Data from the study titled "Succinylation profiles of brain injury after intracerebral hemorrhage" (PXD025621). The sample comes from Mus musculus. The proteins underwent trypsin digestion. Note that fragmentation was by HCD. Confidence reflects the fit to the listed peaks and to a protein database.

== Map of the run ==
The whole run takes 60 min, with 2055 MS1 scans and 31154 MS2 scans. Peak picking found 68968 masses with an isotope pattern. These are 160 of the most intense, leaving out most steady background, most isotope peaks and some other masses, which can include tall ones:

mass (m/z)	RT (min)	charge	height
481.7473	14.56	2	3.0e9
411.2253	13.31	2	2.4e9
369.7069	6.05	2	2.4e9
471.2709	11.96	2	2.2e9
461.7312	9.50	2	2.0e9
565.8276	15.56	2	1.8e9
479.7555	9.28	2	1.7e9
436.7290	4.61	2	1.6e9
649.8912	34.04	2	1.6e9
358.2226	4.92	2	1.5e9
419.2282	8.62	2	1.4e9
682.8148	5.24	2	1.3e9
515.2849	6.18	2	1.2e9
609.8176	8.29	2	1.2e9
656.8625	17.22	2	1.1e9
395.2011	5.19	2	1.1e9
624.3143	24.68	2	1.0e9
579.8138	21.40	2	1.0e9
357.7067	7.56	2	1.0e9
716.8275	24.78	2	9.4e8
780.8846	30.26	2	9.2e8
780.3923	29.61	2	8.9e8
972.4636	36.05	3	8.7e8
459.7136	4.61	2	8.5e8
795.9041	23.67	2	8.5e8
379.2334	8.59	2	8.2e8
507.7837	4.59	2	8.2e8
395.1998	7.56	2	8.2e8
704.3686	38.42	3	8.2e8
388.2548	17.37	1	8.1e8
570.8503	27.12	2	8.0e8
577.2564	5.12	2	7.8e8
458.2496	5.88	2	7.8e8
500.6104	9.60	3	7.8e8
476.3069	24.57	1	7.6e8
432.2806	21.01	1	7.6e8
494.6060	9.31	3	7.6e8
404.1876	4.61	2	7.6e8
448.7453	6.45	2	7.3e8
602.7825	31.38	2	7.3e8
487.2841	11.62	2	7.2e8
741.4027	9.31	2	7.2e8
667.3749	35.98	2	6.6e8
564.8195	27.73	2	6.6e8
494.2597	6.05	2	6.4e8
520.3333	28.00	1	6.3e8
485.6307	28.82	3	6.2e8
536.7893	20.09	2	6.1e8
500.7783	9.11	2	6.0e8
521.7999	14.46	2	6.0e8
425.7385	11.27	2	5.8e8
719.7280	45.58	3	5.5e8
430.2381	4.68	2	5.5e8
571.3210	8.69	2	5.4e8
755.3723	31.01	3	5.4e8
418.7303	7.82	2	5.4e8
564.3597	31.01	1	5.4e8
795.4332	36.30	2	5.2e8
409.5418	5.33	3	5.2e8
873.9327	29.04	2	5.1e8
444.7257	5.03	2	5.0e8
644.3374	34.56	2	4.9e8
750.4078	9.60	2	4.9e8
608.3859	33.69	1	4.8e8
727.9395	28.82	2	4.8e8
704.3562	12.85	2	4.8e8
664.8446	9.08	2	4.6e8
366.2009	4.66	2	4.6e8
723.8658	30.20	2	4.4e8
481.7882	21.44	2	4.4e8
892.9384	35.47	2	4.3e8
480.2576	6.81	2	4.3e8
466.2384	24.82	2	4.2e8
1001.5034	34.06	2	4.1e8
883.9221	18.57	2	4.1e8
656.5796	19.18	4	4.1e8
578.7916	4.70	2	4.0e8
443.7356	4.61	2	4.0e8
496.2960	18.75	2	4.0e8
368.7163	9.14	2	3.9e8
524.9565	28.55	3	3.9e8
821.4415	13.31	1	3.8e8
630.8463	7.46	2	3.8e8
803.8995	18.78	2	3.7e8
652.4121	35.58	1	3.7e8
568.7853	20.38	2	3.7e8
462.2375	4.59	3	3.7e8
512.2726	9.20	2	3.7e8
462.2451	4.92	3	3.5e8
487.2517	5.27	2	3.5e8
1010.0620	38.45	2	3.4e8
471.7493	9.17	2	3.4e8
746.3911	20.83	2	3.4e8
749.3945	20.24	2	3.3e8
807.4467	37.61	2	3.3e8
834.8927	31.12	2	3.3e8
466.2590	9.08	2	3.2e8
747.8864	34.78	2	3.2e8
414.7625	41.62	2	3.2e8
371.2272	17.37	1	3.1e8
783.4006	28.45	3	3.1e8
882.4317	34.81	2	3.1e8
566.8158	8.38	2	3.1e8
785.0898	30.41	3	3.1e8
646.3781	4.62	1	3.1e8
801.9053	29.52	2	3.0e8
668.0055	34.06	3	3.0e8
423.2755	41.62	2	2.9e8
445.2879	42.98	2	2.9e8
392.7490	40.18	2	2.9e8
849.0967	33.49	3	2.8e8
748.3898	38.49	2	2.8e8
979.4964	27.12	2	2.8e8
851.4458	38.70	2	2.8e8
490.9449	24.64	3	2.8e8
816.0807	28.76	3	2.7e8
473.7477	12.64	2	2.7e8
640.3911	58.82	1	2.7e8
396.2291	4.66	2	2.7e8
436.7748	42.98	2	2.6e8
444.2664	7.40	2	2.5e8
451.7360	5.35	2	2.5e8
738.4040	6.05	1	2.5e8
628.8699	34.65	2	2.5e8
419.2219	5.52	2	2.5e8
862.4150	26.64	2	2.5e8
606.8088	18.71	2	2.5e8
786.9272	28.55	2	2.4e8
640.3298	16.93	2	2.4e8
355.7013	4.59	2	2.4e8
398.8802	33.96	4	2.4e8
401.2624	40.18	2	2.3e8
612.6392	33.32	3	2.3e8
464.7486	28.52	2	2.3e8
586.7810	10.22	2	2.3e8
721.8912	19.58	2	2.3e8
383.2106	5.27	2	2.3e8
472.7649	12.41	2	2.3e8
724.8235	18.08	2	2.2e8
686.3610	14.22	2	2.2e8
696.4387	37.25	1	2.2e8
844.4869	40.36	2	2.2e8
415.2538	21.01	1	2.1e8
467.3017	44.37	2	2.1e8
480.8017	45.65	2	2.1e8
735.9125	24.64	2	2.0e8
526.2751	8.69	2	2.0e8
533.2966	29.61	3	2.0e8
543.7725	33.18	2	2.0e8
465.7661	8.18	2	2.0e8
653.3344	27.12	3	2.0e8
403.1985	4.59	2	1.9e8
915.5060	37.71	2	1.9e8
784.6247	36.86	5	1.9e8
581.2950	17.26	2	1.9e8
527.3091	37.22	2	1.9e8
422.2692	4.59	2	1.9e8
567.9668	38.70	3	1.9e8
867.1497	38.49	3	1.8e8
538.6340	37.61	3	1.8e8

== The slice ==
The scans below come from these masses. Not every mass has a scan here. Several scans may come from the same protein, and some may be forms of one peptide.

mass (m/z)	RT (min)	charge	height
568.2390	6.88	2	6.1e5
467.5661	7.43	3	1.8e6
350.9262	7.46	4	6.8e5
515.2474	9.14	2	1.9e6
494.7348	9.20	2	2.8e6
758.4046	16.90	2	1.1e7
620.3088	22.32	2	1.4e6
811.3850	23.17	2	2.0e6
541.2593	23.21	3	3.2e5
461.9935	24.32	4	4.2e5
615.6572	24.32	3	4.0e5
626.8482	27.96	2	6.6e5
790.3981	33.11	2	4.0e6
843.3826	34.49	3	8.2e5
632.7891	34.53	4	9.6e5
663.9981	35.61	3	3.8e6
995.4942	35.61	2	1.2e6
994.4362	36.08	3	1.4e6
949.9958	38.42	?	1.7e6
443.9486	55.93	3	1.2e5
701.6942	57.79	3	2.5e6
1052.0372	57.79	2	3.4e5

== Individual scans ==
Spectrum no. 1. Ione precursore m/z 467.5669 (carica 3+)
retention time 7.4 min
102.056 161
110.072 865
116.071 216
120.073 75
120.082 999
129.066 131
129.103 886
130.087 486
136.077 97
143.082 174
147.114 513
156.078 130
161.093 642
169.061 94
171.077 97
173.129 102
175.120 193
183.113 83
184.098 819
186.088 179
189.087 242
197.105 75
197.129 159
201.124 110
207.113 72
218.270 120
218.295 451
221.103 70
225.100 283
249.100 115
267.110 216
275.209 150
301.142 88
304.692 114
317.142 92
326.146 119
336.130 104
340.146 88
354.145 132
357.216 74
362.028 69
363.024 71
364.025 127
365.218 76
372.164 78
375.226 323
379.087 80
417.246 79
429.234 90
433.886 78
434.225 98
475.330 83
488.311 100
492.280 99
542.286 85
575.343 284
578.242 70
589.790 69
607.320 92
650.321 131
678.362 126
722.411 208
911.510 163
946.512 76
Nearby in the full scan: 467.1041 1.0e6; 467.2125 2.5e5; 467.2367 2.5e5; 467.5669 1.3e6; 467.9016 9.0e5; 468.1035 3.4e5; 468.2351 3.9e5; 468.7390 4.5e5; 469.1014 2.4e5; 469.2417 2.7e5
Explained peaks: 147.114 y1, 375.226 y2, 488.311 y3, 575.343 y4, 722.411 y5, 946.512 y7, 542.286 y8²⁺, 650.321 y10²⁺, 433.886 y10³⁺, 189.087 b2, 340.146 b6²⁺, 129.103 y1-H2O, 130.087 y1-NH3, 357.216 y2-H2O, 171.077 b2-H2O, 161.093 a2, 173.129 SL-CO internal, 183.113 SL-H2O internal, 197.105 HS-CO internal, 201.124 SL internal, 225.100 HS internal, 249.100 EH-H2O internal, 267.110 EH internal, 336.130 SEH-H2O internal, 354.145 SEH internal, 429.234 SLK(succ) internal, 102.056 imm. E, 110.072 imm. H, 120.082 imm. F
Candidate sequences:
1) TSEHSHFSLK(succ)K | fairly high, 90%

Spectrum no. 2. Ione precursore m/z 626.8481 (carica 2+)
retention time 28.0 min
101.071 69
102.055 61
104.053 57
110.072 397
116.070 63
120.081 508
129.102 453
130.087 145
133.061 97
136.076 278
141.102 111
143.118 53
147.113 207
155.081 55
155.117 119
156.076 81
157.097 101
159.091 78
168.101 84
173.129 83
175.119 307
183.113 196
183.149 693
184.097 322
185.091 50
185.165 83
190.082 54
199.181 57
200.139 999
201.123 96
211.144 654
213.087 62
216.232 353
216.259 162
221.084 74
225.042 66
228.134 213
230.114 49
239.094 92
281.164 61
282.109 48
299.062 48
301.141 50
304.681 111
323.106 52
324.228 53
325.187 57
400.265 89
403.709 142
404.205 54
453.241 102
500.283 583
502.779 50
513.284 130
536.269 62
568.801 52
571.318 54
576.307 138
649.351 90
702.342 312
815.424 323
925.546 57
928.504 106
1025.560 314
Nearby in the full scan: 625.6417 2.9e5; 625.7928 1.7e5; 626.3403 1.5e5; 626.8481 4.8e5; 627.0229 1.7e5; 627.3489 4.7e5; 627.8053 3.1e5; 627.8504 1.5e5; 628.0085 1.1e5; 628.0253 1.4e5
Explained peaks: 175.119 y1, 500.283 y3, 702.342 y5, 815.424 y6, 928.504 y7, 1025.560 y8, 513.284 y8²⁺, 228.134 b2, 325.187 b3, 200.139 a2, 324.228 IPL internal
Candidate sequences:
1) NIPLISDPK(succ)R | fairly high, 90%

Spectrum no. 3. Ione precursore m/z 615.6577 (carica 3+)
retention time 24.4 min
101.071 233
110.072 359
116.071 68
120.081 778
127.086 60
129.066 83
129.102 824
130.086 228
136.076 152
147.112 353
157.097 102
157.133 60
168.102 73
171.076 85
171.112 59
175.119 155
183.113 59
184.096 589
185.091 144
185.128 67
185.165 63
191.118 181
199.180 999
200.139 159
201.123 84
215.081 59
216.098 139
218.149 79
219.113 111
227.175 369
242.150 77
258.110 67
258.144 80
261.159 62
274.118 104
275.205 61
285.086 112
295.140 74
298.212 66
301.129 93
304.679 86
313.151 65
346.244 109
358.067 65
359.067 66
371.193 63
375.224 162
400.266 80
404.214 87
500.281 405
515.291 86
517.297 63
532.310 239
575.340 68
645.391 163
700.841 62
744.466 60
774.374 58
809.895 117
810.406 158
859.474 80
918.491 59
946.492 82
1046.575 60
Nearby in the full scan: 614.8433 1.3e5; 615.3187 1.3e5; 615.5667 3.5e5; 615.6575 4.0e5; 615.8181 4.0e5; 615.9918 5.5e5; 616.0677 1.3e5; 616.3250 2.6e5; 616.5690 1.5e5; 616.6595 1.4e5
Relative to scan 1, the neutral mass is about 444.27 Da heavier. Shared peaks include scan 1's y1, y2, y4 and y7.
Explained peaks: 147.112 y1, 375.224 y2, 575.340 y4, 859.474 y6, 946.492 y7, 700.841 y11²⁺, 774.374 y12²⁺, 809.895 y13²⁺, 227.175 b2, 298.212 b3, 129.102 y1-H2O, 130.086 y1-NH3, 199.180 a2, 110.072 imm. H, 120.081 imm. F
Candidate sequences:
1) LIAFTSEHSHFSLK(succ)K | high, 99%

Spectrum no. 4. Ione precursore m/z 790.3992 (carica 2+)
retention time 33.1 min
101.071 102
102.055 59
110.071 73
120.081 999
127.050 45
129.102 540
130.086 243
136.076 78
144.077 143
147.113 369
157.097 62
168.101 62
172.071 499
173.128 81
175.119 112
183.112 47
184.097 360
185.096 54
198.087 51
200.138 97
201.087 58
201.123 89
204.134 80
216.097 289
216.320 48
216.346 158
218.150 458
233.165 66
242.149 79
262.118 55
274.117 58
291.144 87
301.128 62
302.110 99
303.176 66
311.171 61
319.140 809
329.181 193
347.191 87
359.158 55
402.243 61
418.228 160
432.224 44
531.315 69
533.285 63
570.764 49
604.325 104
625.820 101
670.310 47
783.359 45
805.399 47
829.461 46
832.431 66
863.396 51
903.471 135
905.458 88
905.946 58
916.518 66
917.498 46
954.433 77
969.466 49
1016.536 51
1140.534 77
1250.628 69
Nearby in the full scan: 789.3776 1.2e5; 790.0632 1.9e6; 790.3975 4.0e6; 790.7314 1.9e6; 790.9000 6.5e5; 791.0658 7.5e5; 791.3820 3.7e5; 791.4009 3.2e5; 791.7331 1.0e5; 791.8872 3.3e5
Explained peaks: 175.119 y1, 303.176 y2, 402.243 y3, 533.285 y4, 604.325 y5, 832.431 y6, 903.471 y7, 216.097 b2, 198.087 b2-H2O, 101.071 imm. Q, 120.081 imm. F
Candidate sequences:
1) TNFNSLAK(succ)AMVQR | high, 99%

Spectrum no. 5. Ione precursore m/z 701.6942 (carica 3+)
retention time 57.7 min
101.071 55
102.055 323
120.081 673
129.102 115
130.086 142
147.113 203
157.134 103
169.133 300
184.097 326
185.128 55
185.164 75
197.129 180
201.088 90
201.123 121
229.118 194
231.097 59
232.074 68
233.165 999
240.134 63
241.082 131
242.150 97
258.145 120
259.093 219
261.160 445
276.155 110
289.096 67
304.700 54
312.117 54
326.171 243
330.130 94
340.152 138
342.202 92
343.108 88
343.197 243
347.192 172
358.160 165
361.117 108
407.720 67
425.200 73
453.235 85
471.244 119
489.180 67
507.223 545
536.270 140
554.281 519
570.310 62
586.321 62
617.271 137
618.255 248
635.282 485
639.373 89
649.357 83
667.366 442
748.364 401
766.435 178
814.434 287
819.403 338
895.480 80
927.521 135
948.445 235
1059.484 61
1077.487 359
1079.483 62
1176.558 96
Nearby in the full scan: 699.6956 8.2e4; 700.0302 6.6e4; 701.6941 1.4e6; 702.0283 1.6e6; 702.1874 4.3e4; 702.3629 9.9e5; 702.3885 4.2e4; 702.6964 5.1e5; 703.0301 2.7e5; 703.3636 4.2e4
Explained peaks: 147.113 y1, 276.155 y2, 347.192 y3, 507.223 y4, 635.282 y5, 748.364 y6, 819.403 y7, 948.445 y8, 1077.487 y9, 1176.558 y10, 261.160 b2, 586.321 b5, 814.434 b6, 407.720 b6²⁺, 927.521 b7, 129.102 y1-H2O, 130.086 y1-NH3, 258.145 y2-H2O, 617.271 y5-H2O, 618.255 y5-NH3, 1059.484 y9-H2O, 233.165 a2, 157.134 AI-CO internal, 169.133 PV-CO internal, 185.128 AI internal, 197.129 PV internal, 201.088 EA internal, 201.123 VE-CO internal, 229.118 VE internal, 231.097 EE-CO internal, 232.074 C(cam)A internal, 241.082 EE-H2O internal, 242.150 IQ internal, 259.093 EE internal, 289.096 QC(cam) internal, 312.117 EEA-H2O internal, 326.171 PVE internal, 330.130 EEA internal, 340.152 EK(succ)-H2O internal, 342.202 K(succ)L internal, 343.108 C(cam)AE-H2O internal, 358.160 EK(succ) internal, 361.117 C(cam)AE internal, 453.235 EK(succ)L-H2O internal, 471.244 EK(succ)L internal, 554.281 PVEK(succ) internal, 570.310 VEK(succ)L internal, 667.366 PVEK(succ)L internal, 766.435 PVEK(succ)LV internal, 101.071 imm. Q, 102.055 imm. E, 120.081 imm. F
Candidate sequences:
1) IFPVEK(succ)LVEEAIQC(cam)AEK | high, 99%

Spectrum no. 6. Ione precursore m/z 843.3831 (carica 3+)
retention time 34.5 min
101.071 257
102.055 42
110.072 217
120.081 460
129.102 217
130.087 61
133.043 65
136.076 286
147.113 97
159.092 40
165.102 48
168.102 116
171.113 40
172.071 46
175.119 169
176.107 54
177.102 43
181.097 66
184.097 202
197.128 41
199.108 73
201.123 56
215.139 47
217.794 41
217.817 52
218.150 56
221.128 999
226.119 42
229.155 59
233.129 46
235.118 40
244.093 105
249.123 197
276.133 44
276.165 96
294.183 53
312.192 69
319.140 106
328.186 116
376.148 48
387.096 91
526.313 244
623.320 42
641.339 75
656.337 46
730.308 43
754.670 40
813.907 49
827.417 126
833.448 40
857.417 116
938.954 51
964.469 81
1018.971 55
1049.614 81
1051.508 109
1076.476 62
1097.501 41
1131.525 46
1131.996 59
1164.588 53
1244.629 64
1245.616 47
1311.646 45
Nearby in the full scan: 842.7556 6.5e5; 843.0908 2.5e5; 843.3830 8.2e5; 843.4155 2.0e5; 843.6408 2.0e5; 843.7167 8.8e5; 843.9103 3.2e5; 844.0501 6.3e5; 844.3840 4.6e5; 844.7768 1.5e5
Explained peaks: 175.119 y1, 276.165 y2, 526.313 y4, 641.339 y5, 827.417 y6, 964.469 y7, 1051.508 y8, 1164.588 y9, 1311.646 y10, 656.337 y10²⁺, 813.907 y12²⁺, 857.417 y13²⁺, 938.954 y14²⁺, 1018.971 y15²⁺, 1076.476 y16²⁺, 249.123 b2, 623.320 y5-H2O, 1131.525 y17-H2O²⁺, 1131.996 y17-NH3²⁺, 730.308 b11-H2O²⁺, 221.128 a2, 197.128 IT-H2O internal, 201.123 LS internal, 215.139 IT internal, 244.093 QD internal, 276.133 FQ internal, 101.071 imm. Q, 110.072 imm. H, 120.081 imm. F, 133.043 imm. C(cam), 136.076 imm. Y, 159.092 imm. W
Candidate sequences:
1) TFQDC(cam)YSSK(succ)FLSHWDHITR | high, 99%

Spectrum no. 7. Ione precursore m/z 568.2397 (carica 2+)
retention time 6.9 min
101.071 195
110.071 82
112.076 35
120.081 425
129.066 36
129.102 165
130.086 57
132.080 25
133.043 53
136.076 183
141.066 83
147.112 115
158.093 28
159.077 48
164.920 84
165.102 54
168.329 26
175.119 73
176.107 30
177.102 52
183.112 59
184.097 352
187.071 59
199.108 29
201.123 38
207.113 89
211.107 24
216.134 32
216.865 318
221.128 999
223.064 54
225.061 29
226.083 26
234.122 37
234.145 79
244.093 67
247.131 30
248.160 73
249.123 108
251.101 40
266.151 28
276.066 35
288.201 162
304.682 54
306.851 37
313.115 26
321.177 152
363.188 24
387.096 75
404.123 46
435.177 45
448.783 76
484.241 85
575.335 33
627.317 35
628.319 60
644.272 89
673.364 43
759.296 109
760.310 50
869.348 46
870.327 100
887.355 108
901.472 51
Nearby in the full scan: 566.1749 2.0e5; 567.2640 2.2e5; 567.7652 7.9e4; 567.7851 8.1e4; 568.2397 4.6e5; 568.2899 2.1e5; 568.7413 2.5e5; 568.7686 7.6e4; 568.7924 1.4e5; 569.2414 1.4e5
Explained peaks: 147.112 y1, 234.145 y2, 321.177 y3, 484.241 y4, 644.272 y5, 759.296 y6, 887.355 y7, 249.123 b2, 129.102 y1-H2O, 130.086 y1-NH3, 216.134 y2-H2O, 869.348 y7-H2O, 870.327 y7-NH3, 435.177 y7-H2O²⁺, 221.128 a2, 244.093 QD internal, 251.101 YS internal, 276.066 DC(cam) internal, 404.123 QDC(cam) internal, 101.071 imm. Q, 120.081 imm. F, 133.043 imm. C(cam), 136.076 imm. Y
Candidate sequences:
1) TFQDC(cam)YSSK | high, 99%

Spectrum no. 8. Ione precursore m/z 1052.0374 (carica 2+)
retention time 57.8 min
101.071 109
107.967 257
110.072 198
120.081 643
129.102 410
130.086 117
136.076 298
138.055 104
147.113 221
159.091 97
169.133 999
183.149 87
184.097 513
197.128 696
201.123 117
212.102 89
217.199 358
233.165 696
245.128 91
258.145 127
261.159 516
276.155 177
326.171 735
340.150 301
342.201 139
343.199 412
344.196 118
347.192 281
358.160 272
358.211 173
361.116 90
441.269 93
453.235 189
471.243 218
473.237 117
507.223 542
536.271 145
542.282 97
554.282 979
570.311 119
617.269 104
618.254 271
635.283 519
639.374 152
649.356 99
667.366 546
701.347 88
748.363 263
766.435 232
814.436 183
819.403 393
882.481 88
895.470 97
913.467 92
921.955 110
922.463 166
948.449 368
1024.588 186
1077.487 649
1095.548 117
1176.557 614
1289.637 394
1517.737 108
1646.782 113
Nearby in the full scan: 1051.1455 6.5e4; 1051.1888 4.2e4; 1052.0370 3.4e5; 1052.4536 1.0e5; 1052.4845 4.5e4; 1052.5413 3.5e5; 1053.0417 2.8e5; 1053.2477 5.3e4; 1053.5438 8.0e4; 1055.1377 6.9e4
The same neutral mass as scan 5, in a different charge state and at about the same time. Shared peaks include that scan's y3, y4, y5, y6, y7, y8, y9 and y10.
Explained peaks: 147.113 y1, 276.155 y2, 347.192 y3, 507.223 y4, 635.283 y5, 748.363 y6, 819.403 y7, 948.449 y8, 1077.487 y9, 1176.557 y10, 1289.637 y11, 1517.737 y12, 1646.782 y13, 921.955 y15²⁺, 261.159 b2, 358.211 b3, 814.436 b6, 129.102 y1-H2O, 130.086 y1-NH3, 258.145 y2-H2O, 617.269 y5-H2O, 618.254 y5-NH3, 233.165 a2, 169.133 PV-CO internal, 197.128 PV internal, 245.128 FP internal, 326.171 PVE internal, 340.150 EK(succ)-H2O internal, 342.201 K(succ)L internal, 344.196 FPV internal, 358.160 EK(succ) internal, 361.116 C(cam)AE internal, 441.269 K(succ)LV internal, 453.235 EK(succ)L-H2O internal, 471.243 EK(succ)L internal, 473.237 FPVE internal, 554.282 PVEK(succ) internal, 570.311 VEK(succ)L internal, 667.366 PVEK(succ)L internal, 766.435 PVEK(succ)LV internal, 101.071 imm. Q, 120.081 imm. F, 922.463 y15²⁺ M+1
Candidate sequences:
1) IFPVEK(succ)LVEEAIQC(cam)AEK | high, 99%

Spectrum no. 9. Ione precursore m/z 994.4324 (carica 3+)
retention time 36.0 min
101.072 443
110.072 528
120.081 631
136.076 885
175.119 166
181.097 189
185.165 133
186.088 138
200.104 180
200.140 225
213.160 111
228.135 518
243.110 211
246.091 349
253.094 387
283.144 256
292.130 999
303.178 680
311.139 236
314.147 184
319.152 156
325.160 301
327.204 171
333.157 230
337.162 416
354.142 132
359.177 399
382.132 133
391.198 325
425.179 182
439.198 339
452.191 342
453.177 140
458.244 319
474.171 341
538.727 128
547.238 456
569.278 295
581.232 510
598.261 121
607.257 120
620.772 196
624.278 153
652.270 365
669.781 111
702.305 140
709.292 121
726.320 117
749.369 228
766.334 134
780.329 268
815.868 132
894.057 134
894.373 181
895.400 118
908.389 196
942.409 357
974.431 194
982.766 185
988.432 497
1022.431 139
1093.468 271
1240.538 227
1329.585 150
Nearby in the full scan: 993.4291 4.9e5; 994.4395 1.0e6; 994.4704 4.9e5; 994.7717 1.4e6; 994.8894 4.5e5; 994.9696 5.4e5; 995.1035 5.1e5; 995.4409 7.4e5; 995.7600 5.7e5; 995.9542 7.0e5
Explained peaks: 175.119 y1, 246.091 b3, 942.409 b10, 988.432 precursor-NH3³⁺
Candidate sequences:
1) GGMGLGGPEWAESRNEEGWENSEGMASR as its M+1 isotope | very low, 35%
2) GKSGHHRSMESNGRPSTHYYGDSDYR | very low, 20%
Different peptides fit this precursor.

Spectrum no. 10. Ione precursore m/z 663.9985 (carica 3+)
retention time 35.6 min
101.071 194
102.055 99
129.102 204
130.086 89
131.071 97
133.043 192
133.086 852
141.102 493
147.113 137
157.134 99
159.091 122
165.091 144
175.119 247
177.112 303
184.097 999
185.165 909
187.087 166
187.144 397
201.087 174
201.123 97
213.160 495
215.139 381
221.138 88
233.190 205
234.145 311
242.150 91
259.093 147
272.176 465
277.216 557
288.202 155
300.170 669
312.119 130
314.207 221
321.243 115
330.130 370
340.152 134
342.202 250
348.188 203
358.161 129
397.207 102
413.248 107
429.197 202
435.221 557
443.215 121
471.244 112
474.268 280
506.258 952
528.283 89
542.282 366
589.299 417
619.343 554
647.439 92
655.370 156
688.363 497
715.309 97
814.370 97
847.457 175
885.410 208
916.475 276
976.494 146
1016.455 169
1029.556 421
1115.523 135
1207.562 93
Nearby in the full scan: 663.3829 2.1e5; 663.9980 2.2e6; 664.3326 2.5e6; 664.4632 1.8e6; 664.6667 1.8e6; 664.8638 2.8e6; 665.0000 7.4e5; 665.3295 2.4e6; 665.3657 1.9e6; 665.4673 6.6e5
Explained peaks: 147.113 y1, 234.145 y2, 348.188 y3, 435.221 y4, 506.258 y5, 619.343 y6, 847.457 y7, 976.494 y8, 1207.562 y10, 213.160 b2, 342.202 b3, 471.244 b4, 542.282 b5, 655.370 b6, 129.102 y1-H2O, 130.086 y1-NH3, 185.165 a2, 314.207 a3, 312.119 EEA-H2O internal, 330.130 EEA internal, 340.152 VEE-H2O internal, 358.161 VEE internal, 429.197 AEK(succ) internal, 443.215 EEAI internal, 101.071 imm. Q, 102.055 imm. E, 133.043 imm. C(cam)
Candidate sequences:
1) LVEEAIQC(cam)AEK(succ)IASNSK | high, 99%

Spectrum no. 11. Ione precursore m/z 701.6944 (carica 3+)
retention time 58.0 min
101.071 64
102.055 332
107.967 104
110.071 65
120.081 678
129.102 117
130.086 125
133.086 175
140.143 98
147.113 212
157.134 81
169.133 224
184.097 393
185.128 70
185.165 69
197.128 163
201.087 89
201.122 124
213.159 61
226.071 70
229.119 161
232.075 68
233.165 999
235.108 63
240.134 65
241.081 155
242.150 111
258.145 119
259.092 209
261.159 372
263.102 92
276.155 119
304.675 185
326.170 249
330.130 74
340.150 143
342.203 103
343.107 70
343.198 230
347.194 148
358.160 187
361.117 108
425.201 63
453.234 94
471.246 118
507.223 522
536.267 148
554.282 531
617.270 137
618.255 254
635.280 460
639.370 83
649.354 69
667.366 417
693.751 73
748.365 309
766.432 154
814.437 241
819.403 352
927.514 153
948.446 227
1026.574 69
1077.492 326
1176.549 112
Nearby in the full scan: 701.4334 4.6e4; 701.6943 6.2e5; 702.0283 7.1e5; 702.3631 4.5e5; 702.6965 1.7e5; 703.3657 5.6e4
The same precursor as scan 5 and at about the same time. The peaks in common include scan 5's y3, y4, y5, y6, y7, y8, y9 and y10.
Explained peaks: 147.113 y1, 276.155 y2, 347.194 y3, 507.223 y4, 635.280 y5, 748.365 y6, 819.403 y7, 948.446 y8, 1077.492 y9, 1176.549 y10, 261.159 b2, 814.437 b6, 927.514 b7, 129.102 y1-H2O, 130.086 y1-NH3, 258.145 y2-H2O, 617.270 y5-H2O, 618.255 y5-NH3, 233.165 a2, 157.134 AI-CO internal, 169.133 PV-CO internal, 185.128 AI internal, 185.165 LV-CO internal, 197.128 PV internal, 201.087 EA internal, 201.122 VE-CO internal, 213.159 LV internal, 229.119 VE internal, 232.075 C(cam)A internal, 241.081 EE-H2O internal, 242.150 IQ internal, 259.092 EE internal, 326.170 PVE internal, 330.130 EEA internal, 340.150 EK(succ)-H2O internal, 342.203 K(succ)L internal, 343.107 C(cam)AE-H2O internal, 358.160 EK(succ) internal, 361.117 C(cam)AE internal, 453.234 EK(succ)L-H2O internal, 471.246 EK(succ)L internal, 554.282 PVEK(succ) internal, 667.366 PVEK(succ)L internal, 766.432 PVEK(succ)LV internal, 101.071 imm. Q, 102.055 imm. E, 120.081 imm. F
Candidate sequences:
1) IFPVEK(succ)LVEEAIQC(cam)AEK | high, 99%

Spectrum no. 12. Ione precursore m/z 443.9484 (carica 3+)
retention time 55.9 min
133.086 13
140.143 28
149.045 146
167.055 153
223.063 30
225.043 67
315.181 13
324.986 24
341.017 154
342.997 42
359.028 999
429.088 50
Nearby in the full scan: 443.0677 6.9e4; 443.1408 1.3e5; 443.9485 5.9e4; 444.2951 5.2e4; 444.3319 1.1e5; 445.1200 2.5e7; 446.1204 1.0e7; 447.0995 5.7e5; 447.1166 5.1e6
Explained peaks: -
Candidate sequences: no peptide assigned

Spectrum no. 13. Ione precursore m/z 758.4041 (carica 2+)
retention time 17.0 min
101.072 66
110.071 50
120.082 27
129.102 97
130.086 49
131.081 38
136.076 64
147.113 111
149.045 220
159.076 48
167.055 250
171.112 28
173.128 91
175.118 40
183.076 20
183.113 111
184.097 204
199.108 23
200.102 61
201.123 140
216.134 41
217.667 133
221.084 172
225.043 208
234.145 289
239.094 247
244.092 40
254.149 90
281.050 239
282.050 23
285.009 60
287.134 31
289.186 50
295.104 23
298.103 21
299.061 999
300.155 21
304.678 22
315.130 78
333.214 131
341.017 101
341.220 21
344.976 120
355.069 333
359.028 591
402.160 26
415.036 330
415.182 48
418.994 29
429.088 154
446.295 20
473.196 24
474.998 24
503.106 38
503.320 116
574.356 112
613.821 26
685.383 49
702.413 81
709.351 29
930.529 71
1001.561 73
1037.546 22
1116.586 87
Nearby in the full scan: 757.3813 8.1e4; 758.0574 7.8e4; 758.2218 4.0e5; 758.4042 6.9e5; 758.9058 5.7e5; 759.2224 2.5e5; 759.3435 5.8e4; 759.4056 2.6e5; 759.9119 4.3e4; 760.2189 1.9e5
Explained peaks: 147.113 y1, 234.145 y2, 333.214 y3, 446.295 y4, 503.320 y5, 574.356 y6, 702.413 y7, 930.529 y8, 1001.561 y9, 1116.586 y10, 201.123 b2, 129.102 y1-H2O, 130.086 y1-NH3, 216.134 y2-H2O, 685.383 y7-NH3, 613.821 y11-H2O²⁺, 183.113 b2-H2O, 254.149 b3-H2O, 173.128 a2, 287.134 SAQ internal, 315.130 AQD internal, 341.220 AGLV internal, 402.160 SAQD internal, 415.182 DAK(succ) internal, 101.072 imm. Q
Candidate sequences:
1) ISAQDAK(succ)QAGLVSK | high, 99%

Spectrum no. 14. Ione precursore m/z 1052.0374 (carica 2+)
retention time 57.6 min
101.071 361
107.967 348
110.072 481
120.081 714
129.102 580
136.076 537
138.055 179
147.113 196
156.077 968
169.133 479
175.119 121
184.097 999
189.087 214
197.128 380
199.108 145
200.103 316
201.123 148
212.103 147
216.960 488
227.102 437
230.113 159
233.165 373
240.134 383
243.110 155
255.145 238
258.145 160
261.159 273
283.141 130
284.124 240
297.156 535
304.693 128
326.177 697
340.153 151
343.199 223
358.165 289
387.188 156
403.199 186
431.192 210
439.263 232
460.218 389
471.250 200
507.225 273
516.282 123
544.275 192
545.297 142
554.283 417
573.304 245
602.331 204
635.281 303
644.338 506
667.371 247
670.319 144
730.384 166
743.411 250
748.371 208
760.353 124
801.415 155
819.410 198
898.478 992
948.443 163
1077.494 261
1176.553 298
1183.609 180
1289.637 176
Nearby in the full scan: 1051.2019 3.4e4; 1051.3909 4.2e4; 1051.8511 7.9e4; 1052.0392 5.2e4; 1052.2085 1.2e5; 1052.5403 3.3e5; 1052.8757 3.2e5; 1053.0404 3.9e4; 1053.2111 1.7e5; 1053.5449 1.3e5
The same precursor as scan 8 and at about the same time. Shared peaks include scan 8's y4, y5, y6, y7, y8, y9, y10 and y11.
Explained peaks: 147.113 y1, 507.225 y4, 635.281 y5, 748.371 y6, 819.410 y7, 948.443 y8, 1077.494 y9, 1176.553 y10, 1289.637 y11, 261.159 b2, 129.102 y1-H2O, 258.145 y2-H2O, 439.263 b4-H2O, 233.165 a2, 101.071 imm. Q, 120.081 imm. F
Candidate sequences:
1) IFPVEK(succ)LVEEAIQC(cam)AEK | high, 99%

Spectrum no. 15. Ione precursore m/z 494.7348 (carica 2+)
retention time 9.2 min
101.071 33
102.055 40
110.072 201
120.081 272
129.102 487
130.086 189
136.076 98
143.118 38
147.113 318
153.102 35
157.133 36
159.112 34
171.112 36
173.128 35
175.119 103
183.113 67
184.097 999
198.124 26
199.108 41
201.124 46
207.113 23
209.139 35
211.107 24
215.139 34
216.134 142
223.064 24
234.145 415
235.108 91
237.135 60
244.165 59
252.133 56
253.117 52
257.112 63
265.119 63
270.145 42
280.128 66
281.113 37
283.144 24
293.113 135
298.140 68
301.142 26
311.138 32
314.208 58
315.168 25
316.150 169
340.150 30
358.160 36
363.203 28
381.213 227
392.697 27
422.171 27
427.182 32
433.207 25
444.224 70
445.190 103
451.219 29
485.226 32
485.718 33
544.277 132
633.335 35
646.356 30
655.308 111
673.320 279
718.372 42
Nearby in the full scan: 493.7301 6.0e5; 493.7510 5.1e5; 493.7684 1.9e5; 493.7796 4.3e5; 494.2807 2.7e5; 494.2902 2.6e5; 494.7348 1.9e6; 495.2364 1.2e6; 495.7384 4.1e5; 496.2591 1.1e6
Explained peaks: 147.113 y1, 234.145 y2, 381.213 y3, 544.277 y4, 673.320 y5, 451.219 y6²⁺, 316.150 b2, 445.190 b3, 129.102 y1-H2O, 130.086 y1-NH3, 216.134 y2-H2O, 363.203 y3-H2O, 655.308 y5-H2O, 298.140 b2-H2O, 427.182 b3-H2O, 207.113 FS-CO internal, 235.108 FS internal, 265.119 EY-CO internal, 283.144 YF-CO internal, 293.113 EY internal, 311.138 YF internal, 340.150 K(succ)E-H2O internal, 358.160 K(succ)E internal, 102.055 imm. E, 120.081 imm. F, 136.076 imm. Y
Candidate sequences:
1) SK(succ)EYFSK | high, 99%

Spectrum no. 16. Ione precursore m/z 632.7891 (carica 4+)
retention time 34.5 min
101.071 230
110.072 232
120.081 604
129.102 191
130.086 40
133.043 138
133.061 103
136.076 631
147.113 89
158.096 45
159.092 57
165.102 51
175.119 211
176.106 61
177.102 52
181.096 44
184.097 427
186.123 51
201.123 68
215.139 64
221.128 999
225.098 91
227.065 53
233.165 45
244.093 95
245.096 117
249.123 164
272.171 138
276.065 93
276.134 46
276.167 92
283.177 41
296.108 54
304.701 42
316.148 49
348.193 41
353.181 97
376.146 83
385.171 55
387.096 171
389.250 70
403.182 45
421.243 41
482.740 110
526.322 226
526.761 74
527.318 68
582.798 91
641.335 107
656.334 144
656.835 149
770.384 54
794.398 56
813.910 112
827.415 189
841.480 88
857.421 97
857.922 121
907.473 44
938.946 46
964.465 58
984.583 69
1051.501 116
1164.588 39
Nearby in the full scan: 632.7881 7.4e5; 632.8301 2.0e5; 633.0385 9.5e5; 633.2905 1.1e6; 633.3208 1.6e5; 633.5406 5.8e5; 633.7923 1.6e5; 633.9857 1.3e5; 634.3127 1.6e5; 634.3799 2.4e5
Same neutral mass as scan 6, in a different charge state and at about the same time. Shared peaks include scan 6's y6, y7, y8, y9, y10²⁺, y12²⁺, y13²⁺ and y14²⁺.
Explained peaks: 175.119 y1, 276.167 y2, 389.250 y3, 176.106 y4³⁺, 641.335 y5, 827.415 y6, 964.465 y7, 482.740 y7²⁺, 1051.501 y8, 1164.588 y9, 582.798 y9²⁺, 656.334 y10²⁺, 770.384 y11²⁺, 813.910 y12²⁺, 857.421 y13²⁺, 938.946 y14²⁺, 249.123 b2, 186.123 y3-H2O²⁺, 221.128 a2, 201.123 LS internal, 215.139 IT internal, 225.098 SH internal, 244.093 QD internal, 276.065 DC(cam) internal, 276.134 FQ internal, 316.148 SK(succ) internal, 348.193 FLS internal, 385.171 SSK(succ)-H2O internal, 403.182 SSK(succ) internal, 101.071 imm. Q, 110.072 imm. H, 120.081 imm. F, 133.043 imm. C(cam), 136.076 imm. Y, 159.092 imm. W, 656.835 y10²⁺ M+1, 857.922 y13²⁺ M+1
Candidate sequences:
1) TFQDC(cam)YSSK(succ)FLSHWDHITR | high, 99%

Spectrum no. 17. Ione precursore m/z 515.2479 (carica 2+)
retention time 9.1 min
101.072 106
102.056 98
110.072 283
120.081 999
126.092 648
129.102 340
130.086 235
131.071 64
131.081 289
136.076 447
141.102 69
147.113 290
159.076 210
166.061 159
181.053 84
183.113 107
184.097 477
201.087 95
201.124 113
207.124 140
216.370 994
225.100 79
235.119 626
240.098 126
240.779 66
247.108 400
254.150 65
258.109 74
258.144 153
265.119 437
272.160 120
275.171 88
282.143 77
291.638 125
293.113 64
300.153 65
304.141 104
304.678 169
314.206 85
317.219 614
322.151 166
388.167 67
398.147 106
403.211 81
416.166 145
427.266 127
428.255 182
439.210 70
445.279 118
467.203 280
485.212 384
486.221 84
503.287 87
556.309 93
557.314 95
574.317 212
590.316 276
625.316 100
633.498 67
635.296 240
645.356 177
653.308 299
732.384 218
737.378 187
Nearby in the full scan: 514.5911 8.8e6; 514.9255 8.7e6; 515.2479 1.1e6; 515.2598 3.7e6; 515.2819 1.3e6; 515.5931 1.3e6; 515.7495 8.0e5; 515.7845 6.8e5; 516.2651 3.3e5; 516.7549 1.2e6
Explained peaks: 147.113 y1, 275.171 y2, 503.287 y3, 590.316 y4, 737.378 y5, 293.113 b2, 129.102 y1-H2O, 130.086 y1-NH3, 258.144 y2-NH3, 102.056 a1, 265.119 a2, 101.072 imm. Q, 120.081 imm. F, 136.076 imm. Y
Candidate sequences:
1) EYFSK(succ)QK | high, 99%

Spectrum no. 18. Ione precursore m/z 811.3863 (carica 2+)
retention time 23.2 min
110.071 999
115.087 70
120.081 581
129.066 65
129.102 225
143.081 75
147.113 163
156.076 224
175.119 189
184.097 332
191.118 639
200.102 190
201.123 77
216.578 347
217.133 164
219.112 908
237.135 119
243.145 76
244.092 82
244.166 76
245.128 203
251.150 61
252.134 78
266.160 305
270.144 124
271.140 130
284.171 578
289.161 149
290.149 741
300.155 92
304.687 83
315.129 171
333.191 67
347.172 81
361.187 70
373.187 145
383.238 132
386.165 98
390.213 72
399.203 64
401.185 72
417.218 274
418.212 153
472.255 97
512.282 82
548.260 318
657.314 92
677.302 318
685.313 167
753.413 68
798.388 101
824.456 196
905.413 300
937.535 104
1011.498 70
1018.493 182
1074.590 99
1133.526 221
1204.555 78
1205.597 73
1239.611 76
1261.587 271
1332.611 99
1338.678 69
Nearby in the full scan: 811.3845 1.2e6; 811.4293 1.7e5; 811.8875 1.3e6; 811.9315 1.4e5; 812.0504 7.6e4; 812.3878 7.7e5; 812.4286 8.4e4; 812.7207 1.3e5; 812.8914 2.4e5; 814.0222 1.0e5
Explained peaks: 175.119 y1, 289.161 y2, 417.218 y3, 548.260 y4, 677.302 y5, 905.413 y6, 1018.493 y7, 1133.526 y8, 1204.555 y9, 1261.587 y10, 1332.611 y11, 219.112 b2, 290.149 b3, 361.187 b4, 418.212 b5, 191.118 a2, 333.191 a4, 390.213 a5, 115.087 AA-CO internal, 129.066 AG internal, 143.081 AA internal, 200.102 AAG internal, 244.092 GAD internal, 271.140 AAGA internal, 300.155 ADI internal, 315.129 AGAD internal, 347.172 FAAG internal, 120.081 imm. F
Candidate sequences:
1) AFAAGADIK(succ)EMQNR | high, 99%

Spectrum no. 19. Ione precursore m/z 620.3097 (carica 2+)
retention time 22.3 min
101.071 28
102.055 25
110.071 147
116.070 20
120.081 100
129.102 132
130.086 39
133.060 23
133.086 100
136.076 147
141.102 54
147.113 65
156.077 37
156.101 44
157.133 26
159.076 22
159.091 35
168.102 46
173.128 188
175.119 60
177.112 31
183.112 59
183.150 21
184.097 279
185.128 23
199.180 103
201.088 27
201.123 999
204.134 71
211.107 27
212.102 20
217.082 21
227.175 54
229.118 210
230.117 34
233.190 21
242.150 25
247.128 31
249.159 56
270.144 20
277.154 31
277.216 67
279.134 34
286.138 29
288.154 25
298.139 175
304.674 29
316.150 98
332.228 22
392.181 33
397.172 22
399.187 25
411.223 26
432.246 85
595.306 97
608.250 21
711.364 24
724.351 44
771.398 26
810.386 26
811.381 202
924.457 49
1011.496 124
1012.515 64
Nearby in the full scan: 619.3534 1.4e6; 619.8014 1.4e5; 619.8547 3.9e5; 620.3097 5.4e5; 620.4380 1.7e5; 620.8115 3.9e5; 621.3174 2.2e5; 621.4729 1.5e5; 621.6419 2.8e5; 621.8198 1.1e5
Explained peaks: 147.113 y1, 204.134 y2, 432.246 y3, 595.306 y4, 724.351 y5, 811.381 y6, 924.457 y7, 1011.496 y8, 229.118 b2, 316.150 b3, 129.102 y1-H2O, 130.086 y1-NH3, 211.107 b2-H2O, 298.139 b3-H2O, 411.223 b4-H2O, 201.123 a2, 288.154 a3, 217.082 SE internal, 286.138 K(succ)G internal, 392.181 YK(succ) internal, 102.055 imm. E, 136.076 imm. Y
Candidate sequences:
1) DISLSEYK(succ)GK | high, 99%

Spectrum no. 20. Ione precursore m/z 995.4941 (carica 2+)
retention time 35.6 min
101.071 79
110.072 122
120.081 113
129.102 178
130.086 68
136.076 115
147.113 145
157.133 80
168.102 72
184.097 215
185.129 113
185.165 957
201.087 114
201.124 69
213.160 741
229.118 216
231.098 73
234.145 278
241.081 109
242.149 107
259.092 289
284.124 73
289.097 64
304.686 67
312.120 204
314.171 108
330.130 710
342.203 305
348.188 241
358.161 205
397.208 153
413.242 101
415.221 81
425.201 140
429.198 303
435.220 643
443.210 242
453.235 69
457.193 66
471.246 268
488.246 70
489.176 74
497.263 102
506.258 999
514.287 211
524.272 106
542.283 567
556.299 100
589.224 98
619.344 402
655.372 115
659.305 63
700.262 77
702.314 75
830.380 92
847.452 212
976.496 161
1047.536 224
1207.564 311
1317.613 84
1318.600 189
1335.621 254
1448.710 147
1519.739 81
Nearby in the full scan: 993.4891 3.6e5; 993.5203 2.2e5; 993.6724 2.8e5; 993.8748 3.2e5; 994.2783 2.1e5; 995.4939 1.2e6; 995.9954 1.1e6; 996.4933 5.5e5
Same neutral mass as scan 10, in a different charge state and at about the same time. Recurring here: scan 10's y2, y3, y4, y5, y6, y7, y8 and y10.
Explained peaks: 147.113 y1, 234.145 y2, 348.188 y3, 435.220 y4, 506.258 y5, 619.344 y6, 847.452 y7, 976.496 y8, 1047.536 y9, 524.272 y9²⁺, 1207.564 y10, 1335.621 y11, 1448.710 y12, 1519.739 y13, 213.160 b2, 342.203 b3, 471.246 b4, 542.283 b5, 655.372 b6, 129.102 y1-H2O, 130.086 y1-NH3, 488.246 y5-H2O, 1317.613 y11-H2O, 1318.600 y11-NH3, 659.305 y11-H2O²⁺, 453.235 b4-H2O, 185.165 a2, 514.287 a5, 157.133 AI-CO internal, 185.129 AI internal, 201.087 EA internal, 201.124 VE-CO internal, 229.118 VE internal, 231.098 EE-CO internal, 241.081 EE-H2O internal, 242.149 IQ internal, 259.092 EE internal, 289.097 QC(cam) internal, 312.120 EEA-H2O internal, 314.171 EAI internal, 330.130 EEA internal, 358.161 EK(succ) internal, 413.242 K(succ)IA internal, 429.198 AEK(succ) internal, 489.176 QC(cam)AE internal, 101.071 imm. Q
Candidate sequences:
1) LVEEAIQC(cam)AEK(succ)IASNSK | high, 99%

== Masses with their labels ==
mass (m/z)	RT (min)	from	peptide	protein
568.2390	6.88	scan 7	TFQDC(cam)YSSK	Echs1
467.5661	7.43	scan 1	TSEHSHFSLK(succ)K	Gad2
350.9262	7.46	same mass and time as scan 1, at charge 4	TSEHSHFSLK(succ)K	Gad2
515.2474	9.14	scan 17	EYFSK(succ)QK	Prdx1
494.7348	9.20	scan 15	SK(succ)EYFSK	Prdx1 (or a close relative)
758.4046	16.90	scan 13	ISAQDAK(succ)QAGLVSK	Echs1
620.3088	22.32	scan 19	DISLSEYK(succ)GK	Prdx1
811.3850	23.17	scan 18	AFAAGADIK(succ)EMQNR	Echs1
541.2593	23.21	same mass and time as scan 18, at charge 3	AFAAGADIK(succ)EMQNR	Echs1
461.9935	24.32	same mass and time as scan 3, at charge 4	LIAFTSEHSHFSLK(succ)K	Gad2
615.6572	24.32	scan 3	LIAFTSEHSHFSLK(succ)K	Gad2
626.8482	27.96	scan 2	NIPLISDPK(succ)R	Prdx1
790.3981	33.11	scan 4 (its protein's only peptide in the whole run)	TNFNSLAK(succ)AMVQR	Abhd11 (rests on one peptide)
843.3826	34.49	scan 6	TFQDC(cam)YSSK(succ)FLSHWDHITR	Echs1
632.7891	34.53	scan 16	TFQDC(cam)YSSK(succ)FLSHWDHITR	Echs1
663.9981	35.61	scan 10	LVEEAIQC(cam)AEK(succ)IASNSK	Echs1
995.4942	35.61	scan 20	LVEEAIQC(cam)AEK(succ)IASNSK	Echs1
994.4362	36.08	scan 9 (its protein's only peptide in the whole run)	GGMGLGGPEWAESRNEEGWENSEGMASR as its M+1 isotope (only a guess)	Igfn1, if the peptide is right (rests on one peptide)
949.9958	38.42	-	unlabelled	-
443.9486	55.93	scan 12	unlabelled	-
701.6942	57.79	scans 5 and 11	IFPVEK(succ)LVEEAIQC(cam)AEK	Echs1
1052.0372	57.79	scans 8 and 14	IFPVEK(succ)LVEEAIQC(cam)AEK	Echs1

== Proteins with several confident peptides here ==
- Scans 1 and 3: 2 peptides of Glutamate decarboxylase 2 (Gad2, P48320). These scans cover residues 273-287 of its 585 residues.
- Scans 2, 15, 17 and 19: 4 peptides of Peroxiredoxin-1 (Prdx1, P35700). These scans cover residues 28-37, 101-110 and 191-199 of its 199 residues. 1 of the peptides could also come from a close relative.
- Scans 5, 6, 7, 8, 10, 11, 13, 14, 16, 18 and 20: 6 peptides of Enoyl-CoA hydratase, mitochondrial (Echs1, Q8BH95). These scans cover residues 93-125 and 198-234 of its 290 residues.